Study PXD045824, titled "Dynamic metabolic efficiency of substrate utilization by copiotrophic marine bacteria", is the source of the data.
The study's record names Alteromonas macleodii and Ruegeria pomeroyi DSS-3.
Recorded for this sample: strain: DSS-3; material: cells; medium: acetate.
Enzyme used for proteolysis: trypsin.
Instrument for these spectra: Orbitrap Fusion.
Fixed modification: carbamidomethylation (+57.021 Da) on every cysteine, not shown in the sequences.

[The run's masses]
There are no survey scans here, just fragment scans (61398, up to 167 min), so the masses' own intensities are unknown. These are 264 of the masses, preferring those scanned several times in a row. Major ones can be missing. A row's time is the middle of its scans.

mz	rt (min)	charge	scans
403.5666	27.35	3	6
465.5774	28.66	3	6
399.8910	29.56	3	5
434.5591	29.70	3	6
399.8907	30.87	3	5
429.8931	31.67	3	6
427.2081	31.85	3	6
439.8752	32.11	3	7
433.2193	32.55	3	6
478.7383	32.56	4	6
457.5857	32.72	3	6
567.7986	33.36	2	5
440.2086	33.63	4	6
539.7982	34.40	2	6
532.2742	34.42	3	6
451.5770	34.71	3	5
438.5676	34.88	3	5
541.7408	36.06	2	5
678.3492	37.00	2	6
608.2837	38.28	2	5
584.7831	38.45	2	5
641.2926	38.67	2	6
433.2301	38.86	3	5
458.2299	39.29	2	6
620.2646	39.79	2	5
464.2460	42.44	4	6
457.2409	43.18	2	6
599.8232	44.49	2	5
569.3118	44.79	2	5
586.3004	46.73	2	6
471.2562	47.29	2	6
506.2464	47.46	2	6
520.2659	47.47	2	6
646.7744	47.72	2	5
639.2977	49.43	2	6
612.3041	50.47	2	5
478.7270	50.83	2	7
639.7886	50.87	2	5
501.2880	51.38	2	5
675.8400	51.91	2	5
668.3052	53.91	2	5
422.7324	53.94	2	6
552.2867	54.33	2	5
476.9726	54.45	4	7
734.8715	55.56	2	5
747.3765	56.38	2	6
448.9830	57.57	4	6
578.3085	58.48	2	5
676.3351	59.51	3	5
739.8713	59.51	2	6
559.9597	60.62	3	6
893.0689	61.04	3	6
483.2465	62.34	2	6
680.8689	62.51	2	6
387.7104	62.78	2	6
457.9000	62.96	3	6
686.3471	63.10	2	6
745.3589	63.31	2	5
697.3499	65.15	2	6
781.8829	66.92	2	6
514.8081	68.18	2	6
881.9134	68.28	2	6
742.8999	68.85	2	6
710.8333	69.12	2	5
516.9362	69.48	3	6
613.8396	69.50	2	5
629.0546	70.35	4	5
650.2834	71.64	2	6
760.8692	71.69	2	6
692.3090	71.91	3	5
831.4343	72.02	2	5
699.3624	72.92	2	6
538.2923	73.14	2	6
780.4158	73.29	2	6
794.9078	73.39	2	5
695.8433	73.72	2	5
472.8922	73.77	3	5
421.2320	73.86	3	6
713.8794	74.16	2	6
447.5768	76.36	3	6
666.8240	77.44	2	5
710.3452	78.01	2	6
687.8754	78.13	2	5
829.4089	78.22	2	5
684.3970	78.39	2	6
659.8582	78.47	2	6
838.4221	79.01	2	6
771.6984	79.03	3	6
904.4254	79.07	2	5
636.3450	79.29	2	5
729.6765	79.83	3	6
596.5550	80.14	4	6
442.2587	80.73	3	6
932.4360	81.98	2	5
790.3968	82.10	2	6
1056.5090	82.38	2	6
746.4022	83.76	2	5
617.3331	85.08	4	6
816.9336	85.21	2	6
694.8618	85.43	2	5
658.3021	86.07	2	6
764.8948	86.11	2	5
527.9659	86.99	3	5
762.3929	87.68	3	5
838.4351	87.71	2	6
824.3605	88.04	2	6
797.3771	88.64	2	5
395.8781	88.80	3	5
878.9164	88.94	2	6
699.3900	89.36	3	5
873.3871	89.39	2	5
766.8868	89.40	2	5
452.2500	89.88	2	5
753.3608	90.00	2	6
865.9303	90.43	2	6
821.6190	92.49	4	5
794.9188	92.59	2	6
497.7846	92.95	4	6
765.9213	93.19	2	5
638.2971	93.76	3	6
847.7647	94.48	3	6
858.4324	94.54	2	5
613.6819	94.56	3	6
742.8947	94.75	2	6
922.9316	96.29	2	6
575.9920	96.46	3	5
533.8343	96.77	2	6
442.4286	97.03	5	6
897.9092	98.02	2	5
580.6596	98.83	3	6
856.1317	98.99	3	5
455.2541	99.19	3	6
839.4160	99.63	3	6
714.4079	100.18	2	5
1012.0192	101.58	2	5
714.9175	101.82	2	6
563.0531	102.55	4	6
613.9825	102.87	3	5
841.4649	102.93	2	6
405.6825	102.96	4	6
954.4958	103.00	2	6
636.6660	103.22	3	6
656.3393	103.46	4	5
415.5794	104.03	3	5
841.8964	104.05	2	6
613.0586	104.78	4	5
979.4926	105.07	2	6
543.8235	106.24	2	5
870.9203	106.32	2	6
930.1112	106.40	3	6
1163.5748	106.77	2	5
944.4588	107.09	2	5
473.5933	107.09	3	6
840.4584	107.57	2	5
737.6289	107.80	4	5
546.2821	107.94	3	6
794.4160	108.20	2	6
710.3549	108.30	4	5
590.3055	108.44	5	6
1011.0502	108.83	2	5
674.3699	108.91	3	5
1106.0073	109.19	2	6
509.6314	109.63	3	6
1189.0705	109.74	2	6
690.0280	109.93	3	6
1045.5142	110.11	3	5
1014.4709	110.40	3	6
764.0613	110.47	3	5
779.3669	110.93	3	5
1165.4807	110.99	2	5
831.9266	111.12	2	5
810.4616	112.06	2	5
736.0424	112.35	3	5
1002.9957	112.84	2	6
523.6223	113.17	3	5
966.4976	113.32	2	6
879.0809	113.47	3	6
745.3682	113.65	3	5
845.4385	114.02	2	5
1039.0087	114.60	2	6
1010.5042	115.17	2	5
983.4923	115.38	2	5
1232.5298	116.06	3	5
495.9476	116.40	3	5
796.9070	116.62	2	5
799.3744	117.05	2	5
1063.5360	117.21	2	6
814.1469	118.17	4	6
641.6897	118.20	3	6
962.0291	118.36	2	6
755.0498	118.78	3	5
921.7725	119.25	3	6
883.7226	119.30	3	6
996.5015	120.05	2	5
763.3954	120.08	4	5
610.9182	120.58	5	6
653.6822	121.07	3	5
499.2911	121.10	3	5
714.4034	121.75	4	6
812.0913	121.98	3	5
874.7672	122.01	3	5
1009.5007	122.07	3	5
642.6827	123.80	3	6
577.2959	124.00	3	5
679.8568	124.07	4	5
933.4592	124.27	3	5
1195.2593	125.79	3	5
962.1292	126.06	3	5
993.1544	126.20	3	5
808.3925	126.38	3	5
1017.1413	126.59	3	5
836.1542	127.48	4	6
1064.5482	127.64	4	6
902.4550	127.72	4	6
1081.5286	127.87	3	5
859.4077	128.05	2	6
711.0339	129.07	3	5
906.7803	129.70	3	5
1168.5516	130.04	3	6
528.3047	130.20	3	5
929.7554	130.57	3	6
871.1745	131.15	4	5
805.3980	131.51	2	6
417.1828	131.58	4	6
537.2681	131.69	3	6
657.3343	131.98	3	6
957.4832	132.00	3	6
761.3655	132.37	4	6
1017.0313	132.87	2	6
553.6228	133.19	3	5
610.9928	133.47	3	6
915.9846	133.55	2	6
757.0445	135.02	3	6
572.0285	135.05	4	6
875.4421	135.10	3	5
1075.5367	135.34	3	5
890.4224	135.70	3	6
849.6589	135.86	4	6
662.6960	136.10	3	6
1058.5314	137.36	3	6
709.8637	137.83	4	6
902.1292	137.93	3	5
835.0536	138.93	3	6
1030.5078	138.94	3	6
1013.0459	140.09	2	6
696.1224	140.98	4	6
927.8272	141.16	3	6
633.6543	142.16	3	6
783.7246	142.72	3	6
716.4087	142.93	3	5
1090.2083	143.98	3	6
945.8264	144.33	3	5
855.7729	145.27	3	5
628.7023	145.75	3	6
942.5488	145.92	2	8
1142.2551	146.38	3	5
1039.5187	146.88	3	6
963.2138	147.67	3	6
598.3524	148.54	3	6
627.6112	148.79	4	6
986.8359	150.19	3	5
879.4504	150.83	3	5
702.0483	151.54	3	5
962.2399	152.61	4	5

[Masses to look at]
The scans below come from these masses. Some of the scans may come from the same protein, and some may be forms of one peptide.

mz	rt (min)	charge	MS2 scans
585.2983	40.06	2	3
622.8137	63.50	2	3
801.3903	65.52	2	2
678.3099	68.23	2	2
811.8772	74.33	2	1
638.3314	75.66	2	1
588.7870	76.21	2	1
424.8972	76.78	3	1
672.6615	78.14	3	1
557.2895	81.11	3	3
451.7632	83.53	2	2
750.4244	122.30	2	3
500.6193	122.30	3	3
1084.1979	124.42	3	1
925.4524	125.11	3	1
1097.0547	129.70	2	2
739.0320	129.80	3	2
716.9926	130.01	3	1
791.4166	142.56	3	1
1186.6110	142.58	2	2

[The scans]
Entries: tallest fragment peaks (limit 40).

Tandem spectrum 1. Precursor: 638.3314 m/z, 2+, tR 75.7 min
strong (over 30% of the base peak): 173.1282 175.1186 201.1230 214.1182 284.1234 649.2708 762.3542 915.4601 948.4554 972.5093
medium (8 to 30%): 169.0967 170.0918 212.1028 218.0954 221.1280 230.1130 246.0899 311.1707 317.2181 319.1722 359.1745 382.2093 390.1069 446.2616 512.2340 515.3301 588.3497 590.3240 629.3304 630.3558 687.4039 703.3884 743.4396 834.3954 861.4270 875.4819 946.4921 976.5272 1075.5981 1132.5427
Assignment: AAALSVLGCGAER via the M+1 peak
Posterior probability: 90%
Peak identities:
175.1186  y1
214.1182  b3
649.2708  y6
762.3542  y7
861.4270  y8
948.4554  y9
Looks chimeric with: AACGGDLDQLVR [z=2] - y4 515.3301, y5 630.3558, y6 743.4396, y9 972.5093, y10 1132.5427

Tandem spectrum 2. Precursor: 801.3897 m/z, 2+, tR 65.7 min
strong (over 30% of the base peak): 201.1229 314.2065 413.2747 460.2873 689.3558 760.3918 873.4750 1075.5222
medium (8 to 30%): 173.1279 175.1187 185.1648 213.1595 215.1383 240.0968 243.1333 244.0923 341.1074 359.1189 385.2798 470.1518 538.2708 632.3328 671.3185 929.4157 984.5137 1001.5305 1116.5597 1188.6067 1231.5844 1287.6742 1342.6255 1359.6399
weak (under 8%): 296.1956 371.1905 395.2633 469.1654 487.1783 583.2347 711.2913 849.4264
Assignment: IEQDDQLAGGDTALR
Posterior probability: 99%
Peak identities:
175.1187  y1
215.1383  a2
243.1333  b2
244.0923  QD internal
359.1189  QDD internal
371.1905  b3
460.2873  y4
487.1783  QDDQ internal
583.2347  b5-H2O
632.3328  y6
671.3185  y13-H2O 2+
689.3558  y7
711.2913  b6-H2O
760.3918  y8
873.4750  y9
984.5137  y10-NH3
1001.5305  y10
1116.5597  y11
1231.5844  y12
1342.6255  y13-NH3
1359.6399  y13
Looks chimeric with: TVIVIPETQSEEKK [z=2] - b2 201.1229, b3 314.2065, b4 413.2747, y7 849.4264, y9 1075.5222, y10 1188.6067, y11 1287.6742

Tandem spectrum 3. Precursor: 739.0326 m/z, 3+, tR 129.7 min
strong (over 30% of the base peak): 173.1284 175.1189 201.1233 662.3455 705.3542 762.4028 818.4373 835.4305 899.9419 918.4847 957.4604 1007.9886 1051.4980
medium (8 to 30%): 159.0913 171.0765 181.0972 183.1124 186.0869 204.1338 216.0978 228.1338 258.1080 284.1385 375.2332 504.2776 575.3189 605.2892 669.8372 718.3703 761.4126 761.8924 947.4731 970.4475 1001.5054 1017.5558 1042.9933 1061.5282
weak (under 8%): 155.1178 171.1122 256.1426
Assignment: no peptide assigned

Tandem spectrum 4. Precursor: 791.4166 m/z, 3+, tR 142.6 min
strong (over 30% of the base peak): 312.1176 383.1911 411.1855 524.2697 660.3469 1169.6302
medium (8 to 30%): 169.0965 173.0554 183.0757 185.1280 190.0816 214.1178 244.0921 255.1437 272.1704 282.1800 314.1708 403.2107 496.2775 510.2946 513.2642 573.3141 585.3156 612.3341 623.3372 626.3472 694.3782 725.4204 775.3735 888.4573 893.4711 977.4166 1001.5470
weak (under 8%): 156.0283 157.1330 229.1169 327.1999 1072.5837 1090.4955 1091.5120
Assignment: VNIEGGEYDLLPALLDSGLMPR
Posterior probability: 90%
Peak identities:
214.1178  b2
244.0921  EGG internal
255.1437  y2-NH3
272.1704  y2
282.1800  LPA internal
327.1999  b3
403.2107  y3
513.2642  b5
573.3141  y5
585.3156  y11 2+
660.3469  y6
775.3735  y7
888.4573  y8
977.4166  b9
1001.5470  y9
1072.5837  y10
1090.4955  b10
1169.6302  y11

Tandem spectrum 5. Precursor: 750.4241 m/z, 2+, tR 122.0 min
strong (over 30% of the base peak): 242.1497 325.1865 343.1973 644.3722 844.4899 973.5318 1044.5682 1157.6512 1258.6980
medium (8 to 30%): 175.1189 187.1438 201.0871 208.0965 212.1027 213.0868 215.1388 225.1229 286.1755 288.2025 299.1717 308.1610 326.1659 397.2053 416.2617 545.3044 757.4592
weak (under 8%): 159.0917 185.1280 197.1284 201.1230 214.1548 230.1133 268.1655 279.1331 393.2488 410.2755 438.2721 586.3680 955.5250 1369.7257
Assignment: LQTLAESLVEQLR
Posterior probability: 99%
Peak identities:
175.1189  y1
185.1280  LA internal
187.1438  TL-CO internal
197.1284  TL-H2O internal
201.0871  AE internal
201.1230  SL internal
212.1027  QT-H2O internal
214.1548  a2
215.1388  TL internal
225.1229  b2-NH3
230.1133  QT internal
242.1497  b2
268.1655  TLA-H2O internal
286.1755  TLA internal
288.2025  y2
325.1865  b3-H2O
343.1973  b3
416.2617  y3
438.2721  b4-H2O
545.3044  y4
644.3722  y5
757.4592  y6
844.4899  y7
955.5250  y8-H2O
973.5318  y8
1044.5682  y9
1157.6512  y10
1258.6980  y11
1369.7257  y12-NH3

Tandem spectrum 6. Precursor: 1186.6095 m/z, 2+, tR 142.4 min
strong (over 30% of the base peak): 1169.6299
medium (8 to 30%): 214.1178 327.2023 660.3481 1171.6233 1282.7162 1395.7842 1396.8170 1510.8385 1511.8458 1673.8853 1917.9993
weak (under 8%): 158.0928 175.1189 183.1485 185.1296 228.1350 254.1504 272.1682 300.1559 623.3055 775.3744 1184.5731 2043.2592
The same neutral mass as scan 4, in a different charge state and at about the same time. The peaks in common include scan 4's b2, b3, y2, y6, y7 and y11.
Assignment: VNIEGGEYDLLPALLDSGLMPR
Posterior probability: 99%
Peak identities:
158.0928  y1-NH3
175.1189  y1
185.1296  AL internal
214.1178  b2
228.1350  NI internal
272.1682  y2
300.1559  IEG internal
327.2023  b3
660.3481  y6
775.3744  y7
1169.6299  y11
1282.7162  y12
1395.7842  y13
1510.8385  y14
1511.8458  y14 isotope
1673.8853  y15

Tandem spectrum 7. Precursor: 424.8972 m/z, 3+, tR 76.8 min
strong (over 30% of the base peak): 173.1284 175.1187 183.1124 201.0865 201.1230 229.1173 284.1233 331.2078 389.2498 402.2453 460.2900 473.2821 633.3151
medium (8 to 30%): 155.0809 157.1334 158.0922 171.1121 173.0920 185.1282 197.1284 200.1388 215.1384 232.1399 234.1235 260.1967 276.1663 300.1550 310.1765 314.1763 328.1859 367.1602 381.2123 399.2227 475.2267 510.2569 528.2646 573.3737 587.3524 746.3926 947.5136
Assignment: LDPGETSLALTR
Posterior probability: 99%
Peak identities:
158.0922  y1-NH3
175.1187  y1
201.1230  a2
229.1173  b2
276.1663  y2
284.1233  PGE internal
389.2498  y3
460.2900  y4
573.3737  y5
947.5136  y9

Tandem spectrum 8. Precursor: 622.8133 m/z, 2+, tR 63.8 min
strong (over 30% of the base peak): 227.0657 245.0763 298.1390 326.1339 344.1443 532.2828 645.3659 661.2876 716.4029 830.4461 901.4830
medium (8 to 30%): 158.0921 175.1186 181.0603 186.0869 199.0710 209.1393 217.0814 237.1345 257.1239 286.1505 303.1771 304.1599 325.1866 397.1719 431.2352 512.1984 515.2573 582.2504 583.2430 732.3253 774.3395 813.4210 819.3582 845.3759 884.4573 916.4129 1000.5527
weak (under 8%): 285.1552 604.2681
Assignment: EDVANALTQQR
Posterior probability: 99%
Peak identities:
158.0921  y1-NH3
175.1186  y1
186.0869  AN internal
217.0814  a2
227.0657  b2-H2O
245.0763  b2
257.1239  QQ internal
285.1552  VAN internal
286.1505  y2-NH3
303.1771  y2
326.1339  b3-H2O
344.1443  b3
397.1719  b4-H2O
431.2352  y3
512.1984  b5-NH3
515.2573  y4-NH3
532.2828  y4
582.2504  b6-H2O
645.3659  y5
716.4029  y6
813.4210  y7-NH3
830.4461  y7
884.4573  y8-NH3
901.4830  y8
1000.5527  y9
Looks chimeric with: DYHGSTLAAMSAGGQDER [z=3] - y2 304.1599, y5 604.2681, y6 661.2876, y7 732.3253, b7 774.3395, y8 819.3582, b8 845.3759, b9 916.4129

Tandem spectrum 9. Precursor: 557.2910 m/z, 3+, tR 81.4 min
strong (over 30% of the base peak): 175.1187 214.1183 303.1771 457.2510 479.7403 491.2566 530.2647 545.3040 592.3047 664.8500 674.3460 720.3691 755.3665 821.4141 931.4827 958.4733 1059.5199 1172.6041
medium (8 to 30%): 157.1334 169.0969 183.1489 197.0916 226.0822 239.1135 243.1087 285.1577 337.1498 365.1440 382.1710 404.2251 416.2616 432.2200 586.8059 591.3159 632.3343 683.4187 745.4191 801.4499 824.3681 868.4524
Assignment: VNQGVITHFELEQR
Posterior probability: 99%
Peak identities:
175.1187  y1
197.0916  b2-NH3
214.1183  b2
239.1135  TH internal
243.1087  NQ internal
285.1577  QGV internal
303.1771  y2
382.1710  b4-NH3
432.2200  y3
479.7403  y7 2+
530.2647  y8 2+
545.3040  y4
586.8059  y9 2+
664.8500  y11 2+
674.3460  y5
720.3691  y12-NH3 2+
821.4141  y6
958.4733  y7
1059.5199  y8
1172.6041  y9
Looks chimeric with: LKDAYPILYTSATGR [z=3] - y4 404.2251, y5 491.2566, b5 591.3159, y6 592.3047, y7 755.3665, b7 801.4499, y8 868.4524

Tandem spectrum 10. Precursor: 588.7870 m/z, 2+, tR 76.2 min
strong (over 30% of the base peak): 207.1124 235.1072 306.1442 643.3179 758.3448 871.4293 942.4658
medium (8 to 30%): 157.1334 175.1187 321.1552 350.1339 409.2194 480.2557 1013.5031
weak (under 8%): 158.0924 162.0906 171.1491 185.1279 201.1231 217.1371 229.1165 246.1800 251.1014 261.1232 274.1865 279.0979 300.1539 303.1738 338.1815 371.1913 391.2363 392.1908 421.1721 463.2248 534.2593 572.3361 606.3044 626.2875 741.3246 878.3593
Assignment: YAAIDYAAYR
Posterior probability: 99%
Peak identities:
157.1334  AI-CO internal
158.0924  y1-NH3
175.1187  y1
185.1279  AI internal
201.1231  ID-CO internal
207.1124  a2
229.1165  ID internal
235.1072  b2
251.1014  DY-CO internal
279.0979  DY internal
300.1539  AID internal
306.1442  b3
321.1552  y2-NH3
338.1815  y2
350.1339  DYA internal
371.1913  AAID internal
392.1908  y3-NH3
409.2194  y3
421.1721  DYAA internal
463.2248  y4-NH3
480.2557  y4
534.2593  b5
626.2875  y5-NH3
643.3179  y5
741.3246  y6-NH3
758.3448  y6
871.4293  y7
942.4658  y8
1013.5031  y9

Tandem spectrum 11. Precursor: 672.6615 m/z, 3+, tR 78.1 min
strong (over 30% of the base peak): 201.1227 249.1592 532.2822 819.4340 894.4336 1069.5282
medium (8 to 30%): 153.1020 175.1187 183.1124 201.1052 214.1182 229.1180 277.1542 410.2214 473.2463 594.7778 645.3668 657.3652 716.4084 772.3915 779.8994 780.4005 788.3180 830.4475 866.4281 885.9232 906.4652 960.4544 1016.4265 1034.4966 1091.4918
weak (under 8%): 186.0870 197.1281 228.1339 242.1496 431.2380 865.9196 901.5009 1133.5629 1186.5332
Compared with scan 8, this peptide measures about 771.35 Da heavier. The peaks in common include that scan's y1, y3, y4, y5, y6 and y7. Shifted by that mass: that scan's b2 to 1016.4265 (b10 here).
Assignment: DLGGDASREDVANALTQQR
Posterior probability: 99%
Peak identities:
175.1187  y1
186.0870  AN internal
201.1227  a2
228.1339  LGG internal
229.1180  b2
431.2380  y3
532.2822  y4
645.3668  y5
716.4084  y6
779.8994  y14 2+
780.4005  y14 2+ isotope
830.4475  y7
865.9196  y16 2+
866.4281  y16 2+ isotope
885.9232  y17-NH3 2+
894.4336  y17 2+
1016.4265  b10
1186.5332  b12
Looks chimeric with: GVPMGMDAISPNR [z=2] - y4 473.2463, y6 657.3652, y7 772.3915, y9 960.4544, y10 1091.4918

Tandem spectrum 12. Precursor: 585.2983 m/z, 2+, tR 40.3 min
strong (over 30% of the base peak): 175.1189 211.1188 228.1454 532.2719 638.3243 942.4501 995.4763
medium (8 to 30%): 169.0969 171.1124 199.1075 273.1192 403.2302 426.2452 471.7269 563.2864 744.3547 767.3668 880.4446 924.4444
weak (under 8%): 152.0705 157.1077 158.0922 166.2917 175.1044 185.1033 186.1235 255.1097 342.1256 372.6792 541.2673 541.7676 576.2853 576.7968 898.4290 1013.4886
Assignment: ARPTPDEIDR
Posterior probability: 99%
Peak identities:
157.1077  y1-H2O
158.0922  y1-NH3
171.1124  PT-CO internal
175.1189  y1
199.1075  PT internal
211.1188  b2-NH3
228.1454  b2
273.1192  y2-NH3
372.6792  y6 2+
403.2302  y3
426.2452  b4
471.7269  y8 2+
532.2719  y4
541.2673  y9-NH3 2+
541.7676  y9-NH3 2+ isotope
638.3243  b6
744.3547  y6
767.3668  b7
880.4446  b8
924.4444  y8-H2O
942.4501  y8
995.4763  b9

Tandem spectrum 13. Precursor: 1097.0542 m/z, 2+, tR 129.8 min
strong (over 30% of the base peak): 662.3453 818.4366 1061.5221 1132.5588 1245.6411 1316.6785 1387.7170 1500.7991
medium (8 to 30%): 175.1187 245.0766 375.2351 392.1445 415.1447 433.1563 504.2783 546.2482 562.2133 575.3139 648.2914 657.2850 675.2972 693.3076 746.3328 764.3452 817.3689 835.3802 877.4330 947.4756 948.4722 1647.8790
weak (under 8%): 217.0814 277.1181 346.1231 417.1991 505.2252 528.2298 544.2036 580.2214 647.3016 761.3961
Assignment: LSTDEFLAALANEGVSAETVR
Posterior probability: 99%
Peak identities:
175.1187  y1
217.0814  TD internal
245.0766  DE internal
277.1181  EF internal
346.1231  TDE internal
375.2351  y3
392.1445  DEF internal
417.1991  b4
433.1563  STDE internal
504.2783  y4
505.2252  DEFL internal
528.2298  b5-H2O
575.3139  y5
662.3453  y6
675.2972  b6-H2O
693.3076  b6
818.4366  y8
877.4330  b8
947.4756  y9
948.4722  b9
1061.5221  y10
1132.5588  y11
1245.6411  y12
1316.6785  y13
1387.7170  y14
1500.7991  y15
1647.8790  y16

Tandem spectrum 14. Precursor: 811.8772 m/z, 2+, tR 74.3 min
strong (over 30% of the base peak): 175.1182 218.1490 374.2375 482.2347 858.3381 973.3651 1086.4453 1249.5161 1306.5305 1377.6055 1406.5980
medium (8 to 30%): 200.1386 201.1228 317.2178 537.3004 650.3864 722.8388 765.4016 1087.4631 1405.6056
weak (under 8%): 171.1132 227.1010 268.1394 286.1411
Assignment: [-17.0265]-QRVDTCDDLYGVAK
Posterior probability: 99%
Peak identities:
171.1132  VA internal
200.1386  y2-H2O
201.1228  y2-NH3
218.1490  y2
268.1394  b2
317.2178  y3
374.2375  y4
482.2347  b4
537.3004  y5
650.3864  y6
858.3381  b7
973.3651  b8
1086.4453  b9
1249.5161  b10
1306.5305  b11
1377.6055  a12
1405.6056  b12
1406.5980  b12 isotope

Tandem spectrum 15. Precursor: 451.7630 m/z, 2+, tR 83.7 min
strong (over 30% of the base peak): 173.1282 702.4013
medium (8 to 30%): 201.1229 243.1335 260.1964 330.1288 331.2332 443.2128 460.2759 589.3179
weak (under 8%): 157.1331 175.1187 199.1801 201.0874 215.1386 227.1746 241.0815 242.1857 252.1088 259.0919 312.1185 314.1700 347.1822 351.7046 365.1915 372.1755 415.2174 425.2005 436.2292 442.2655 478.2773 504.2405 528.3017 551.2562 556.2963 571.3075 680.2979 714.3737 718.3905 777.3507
Assignment: SLIEEALK
Posterior probability: 99%
Peak identities:
173.1282  a2
199.1801  LI-CO internal
201.0874  EA internal
201.1229  b2
215.1386  IE-CO internal
227.1746  LI internal
241.0815  EE-H2O internal
242.1857  y2-H2O
243.1335  IE internal
259.0919  EE internal
260.1964  y2
312.1185  EEA-H2O internal
314.1700  EAL internal
330.1288  EEA internal
331.2332  y3
351.7046  y6 2+
372.1755  IEE internal
442.2655  y4-H2O
443.2128  IEEA internal
460.2759  y4
571.3075  y5-H2O
589.3179  y5
702.4013  y6

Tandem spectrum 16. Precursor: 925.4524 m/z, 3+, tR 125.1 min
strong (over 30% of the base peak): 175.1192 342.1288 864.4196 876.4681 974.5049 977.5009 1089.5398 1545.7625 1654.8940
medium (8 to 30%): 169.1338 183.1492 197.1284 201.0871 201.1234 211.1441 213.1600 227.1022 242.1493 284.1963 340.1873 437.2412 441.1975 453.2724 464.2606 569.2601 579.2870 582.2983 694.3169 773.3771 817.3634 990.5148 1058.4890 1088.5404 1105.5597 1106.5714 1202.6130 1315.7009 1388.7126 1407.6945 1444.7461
Assignment: MQAVEEAGIEVAPEDVQLGIDDFAAR via the M+1 peak
Posterior probability: 90%
Peak identities:
175.1192  y1
242.1493  AGI internal
284.1963  LGI internal
342.1288  PED internal
441.1975  PEDV internal
464.2606  y4
579.2870  y5
694.3169  y6
773.3771  y14 2+
864.4196  y8
977.5009  y9
1058.4890  b10
1088.5404  y10-NH3
1089.5398  y10-NH3 isotope
1105.5597  y10
1106.5714  y10 isotope
1545.7625  y14

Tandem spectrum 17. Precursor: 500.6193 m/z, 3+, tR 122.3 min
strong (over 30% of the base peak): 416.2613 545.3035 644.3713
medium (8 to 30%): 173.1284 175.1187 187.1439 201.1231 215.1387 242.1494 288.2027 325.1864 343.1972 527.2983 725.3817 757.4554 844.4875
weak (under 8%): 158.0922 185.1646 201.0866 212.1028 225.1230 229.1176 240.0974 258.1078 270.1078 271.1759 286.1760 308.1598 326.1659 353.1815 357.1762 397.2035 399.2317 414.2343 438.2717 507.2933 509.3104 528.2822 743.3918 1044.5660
Same neutral mass as scan 5, in a different charge state and at about the same time. Shared peaks include that scan's y1, y2, y3, y4, y5, y6, y7 and y9.
Assignment: LQTLAESLVEQLR
Posterior probability: 99%
Peak identities:
158.0922  y1-NH3
173.1284  SL-CO internal
175.1187  y1
187.1439  TL-CO internal
201.0866  AE internal
201.1231  SL internal
215.1387  TL internal
225.1230  b2-NH3
229.1176  VE internal
240.0974  EQ-H2O internal
242.1494  b2
258.1078  EQ internal
271.1759  y2-NH3
286.1760  TLA internal
288.2027  y2
325.1864  b3-H2O
343.1972  b3
357.1762  VEQ internal
399.2317  y3-NH3
414.2343  y7-NH3 2+
416.2613  y3
438.2717  b4-H2O
509.3104  b5-H2O
527.2983  y4-H2O
528.2822  y4-NH3
545.3035  y4
644.3713  y5
725.3817  b7-H2O
743.3918  b7
757.4554  y6
844.4875  y7
1044.5660  y9

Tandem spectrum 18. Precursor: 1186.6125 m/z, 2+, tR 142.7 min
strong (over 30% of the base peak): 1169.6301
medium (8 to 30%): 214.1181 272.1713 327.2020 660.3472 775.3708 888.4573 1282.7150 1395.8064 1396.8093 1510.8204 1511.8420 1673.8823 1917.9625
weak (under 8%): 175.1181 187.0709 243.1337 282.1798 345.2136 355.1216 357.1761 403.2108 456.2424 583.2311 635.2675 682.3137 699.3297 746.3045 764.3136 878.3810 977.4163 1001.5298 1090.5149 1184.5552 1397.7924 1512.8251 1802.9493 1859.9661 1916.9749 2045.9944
The same precursor as scan 6 and at about the same time. Recurring here: that scan's y2, y6, y7, y11, y12, y13, y14 and y15.
Assignment: VNIEGGEYDLLPALLDSGLMPR
Posterior probability: 99%
Peak identities:
175.1181  y1
187.0709  EG internal
214.1181  b2
243.1337  IE internal
272.1713  y2
282.1798  LPA internal
327.2020  b3
357.1761  NIE internal
403.2108  y3
456.2424  b4
660.3472  y6
699.3297  b7
775.3708  y7
888.4573  y8
977.4163  b9
1001.5298  y9
1090.5149  b10
1169.6301  y11
1282.7150  y12
1395.8064  y13
1396.8093  y13 isotope
1510.8204  y14
1673.8823  y15
1802.9493  y16
1859.9661  y17
1916.9749  y18
1917.9625  y18 isotope
2045.9944  y19

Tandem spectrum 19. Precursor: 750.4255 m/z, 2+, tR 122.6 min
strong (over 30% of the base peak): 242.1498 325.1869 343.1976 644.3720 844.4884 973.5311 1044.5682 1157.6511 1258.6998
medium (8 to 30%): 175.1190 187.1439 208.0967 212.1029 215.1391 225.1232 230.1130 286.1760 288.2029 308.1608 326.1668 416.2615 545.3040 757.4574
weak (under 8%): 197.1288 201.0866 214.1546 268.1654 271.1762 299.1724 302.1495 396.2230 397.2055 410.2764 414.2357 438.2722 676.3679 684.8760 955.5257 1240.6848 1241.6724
Same neutral mass as scan 17, in a different charge state and at about the same time. Recurring here: that scan's y1, y2, y3, y4, y5, y6, y7 and y9.
Assignment: LQTLAESLVEQLR
Posterior probability: 99%
Peak identities:
175.1190  y1
187.1439  TL-CO internal
197.1288  TL-H2O internal
201.0866  AE internal
212.1029  QT-H2O internal
214.1546  a2
215.1391  TL internal
225.1232  b2-NH3
230.1130  QT internal
242.1498  b2
268.1654  TLA-H2O internal
271.1762  y2-NH3
286.1760  TLA internal
288.2029  y2
325.1869  b3-H2O
343.1976  b3
414.2357  y7-NH3 2+
416.2615  y3
438.2722  b4-H2O
545.3040  y4
644.3720  y5
684.8760  y12-H2O 2+
757.4574  y6
844.4884  y7
955.5257  y8-H2O
973.5311  y8
1044.5682  y9
1157.6511  y10
1240.6848  y11-H2O
1241.6724  y11-NH3
1258.6998  y11

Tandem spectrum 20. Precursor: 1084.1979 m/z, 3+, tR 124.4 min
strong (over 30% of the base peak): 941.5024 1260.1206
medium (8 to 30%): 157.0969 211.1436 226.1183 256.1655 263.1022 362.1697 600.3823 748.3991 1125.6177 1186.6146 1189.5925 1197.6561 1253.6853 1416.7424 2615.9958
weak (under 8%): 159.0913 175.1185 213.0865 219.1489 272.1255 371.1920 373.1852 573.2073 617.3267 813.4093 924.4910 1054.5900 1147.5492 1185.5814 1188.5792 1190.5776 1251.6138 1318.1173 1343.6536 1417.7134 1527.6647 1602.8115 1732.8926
Assignment: GVVFDVDPQFANTEEWYQAIPEDSRPLK
Posterior probability: 90%
Peak identities:
157.0969  b2
159.0913  Imm-W
211.1436  IP internal
213.0865  DP internal
226.1183  PQ internal
256.1655  b3
263.1022  FD internal
362.1697  VFD internal
373.1852  PQF internal
600.3823  y5
617.3267  b6
924.4910  y8-NH3
941.5024  y8
1054.5900  y9
1125.6177  y10
1147.5492  y19 2+
1251.6138  y21-NH3 2+
1253.6853  y11
1260.1206  y21 2+
1416.7424  y12
1602.8115  y13

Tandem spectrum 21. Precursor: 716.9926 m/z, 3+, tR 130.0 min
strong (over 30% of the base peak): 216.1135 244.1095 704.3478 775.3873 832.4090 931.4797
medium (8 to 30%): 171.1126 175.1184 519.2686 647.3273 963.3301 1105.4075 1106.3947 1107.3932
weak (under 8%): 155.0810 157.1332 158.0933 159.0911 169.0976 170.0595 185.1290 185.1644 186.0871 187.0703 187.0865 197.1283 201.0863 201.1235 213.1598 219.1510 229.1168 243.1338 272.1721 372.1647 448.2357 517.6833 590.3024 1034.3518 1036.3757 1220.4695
Assignment: unknown

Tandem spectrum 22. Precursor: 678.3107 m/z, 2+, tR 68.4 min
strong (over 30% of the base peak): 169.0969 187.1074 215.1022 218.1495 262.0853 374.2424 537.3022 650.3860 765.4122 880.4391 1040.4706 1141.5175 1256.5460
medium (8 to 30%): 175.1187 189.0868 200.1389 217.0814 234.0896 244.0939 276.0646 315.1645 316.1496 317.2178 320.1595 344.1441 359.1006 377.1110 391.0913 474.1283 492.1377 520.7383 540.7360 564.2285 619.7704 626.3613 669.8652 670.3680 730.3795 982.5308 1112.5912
Relative to scan 14, this peptide measures about 267.13 Da lighter. Shared peaks include that scan's y2, y3, y4, y5 and y6. Shifted by that mass: scan 14's b4 to 215.1022 (b2 here).
Assignment: VDTCDDLYGVAK
Posterior probability: 99%
Peak identities:
187.1074  a2
189.0868  DT-CO internal
200.1389  y2-H2O
215.1022  b2
217.0814  DT internal
218.1495  y2
234.0896  TC-CO internal
262.0853  TC internal
276.0646  CD internal
316.1496  b3
317.2178  y3
320.1595  YGV internal
344.1441  DDL internal
359.1006  DTC-H2O internal
374.2424  y4
377.1110  DTC internal
391.0913  CDD internal
492.1377  DTCD internal
520.7383  y9 2+
537.3022  y5
619.7704  y11-H2O 2+
650.3860  y6
765.4122  y7
880.4391  y8
1040.4706  y9
1141.5175  y10
1256.5460  y11

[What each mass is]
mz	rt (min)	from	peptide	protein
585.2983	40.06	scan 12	ARPTPDEIDR	Parvulin-like PPIase (Q5LQN2)
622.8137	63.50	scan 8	EDVANALTQQR	Parvulin-like PPIase (Q5LQN2)
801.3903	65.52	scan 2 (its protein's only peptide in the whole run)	IEQDDQLAGGDTALR	Lipoprotein (Q5LPB2) (rests on one peptide)
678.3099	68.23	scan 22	VDTCDDLYGVAK	Parvulin-like PPIase (Q5LQN2)
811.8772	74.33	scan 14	[-17.0265]-QRVDTCDDLYGVAK	Parvulin-like PPIase (Q5LQN2)
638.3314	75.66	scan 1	AAALSVLGCGAER via the M+1 peak	CaiB/BaiF family protein (Q5LX44)
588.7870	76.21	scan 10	YAAIDYAAYR	Parvulin-like PPIase (Q5LQN2)
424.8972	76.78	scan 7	LDPGETSLALTR	Parvulin-like PPIase (Q5LQN2)
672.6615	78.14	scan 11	DLGGDASREDVANALTQQR	Parvulin-like PPIase (Q5LQN2)
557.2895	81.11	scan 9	VNQGVITHFELEQR	Parvulin-like PPIase (Q5LQN2)
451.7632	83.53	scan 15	SLIEEALK	Parvulin-like PPIase (Q5LQN2)
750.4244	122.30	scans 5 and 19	LQTLAESLVEQLR	Parvulin-like PPIase (Q5LQN2)
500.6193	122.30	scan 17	LQTLAESLVEQLR	Parvulin-like PPIase (Q5LQN2)
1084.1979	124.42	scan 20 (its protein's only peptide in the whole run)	GVVFDVDPQFANTEEWYQAIPEDSRPLK	Heat shock protein HspQ (Q5LN00) (rests on one peptide)
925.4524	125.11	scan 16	MQAVEEAGIEVAPEDVQLGIDDFAAR via the M+1 peak	Parvulin-like PPIase (Q5LQN2)
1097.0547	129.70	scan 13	LSTDEFLAALANEGVSAETVR	Parvulin-like PPIase (Q5LQN2)
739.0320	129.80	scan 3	no label	-
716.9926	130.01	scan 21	no label	-
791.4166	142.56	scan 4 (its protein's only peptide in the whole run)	VNIEGGEYDLLPALLDSGLMPR	Methyltransferase, FkbM family (Q5LN28) (rests on one peptide)
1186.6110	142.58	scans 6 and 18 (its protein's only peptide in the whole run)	VNIEGGEYDLLPALLDSGLMPR	Methyltransferase, FkbM family (Q5LN28) (rests on one peptide)

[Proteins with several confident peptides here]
- Scans 5, 7, 8, 9, 10, 11, 12, 13, 14, 15, 16, 17, 19 and 22: 12 peptides of Parvulin-like PPIase (SPO2456, Q5LQN2). These scans cover residues 42-55, 75-108, 111-131, 152-161, 277-286, 304-317, 345-356 and 373-404 of its 412 residues.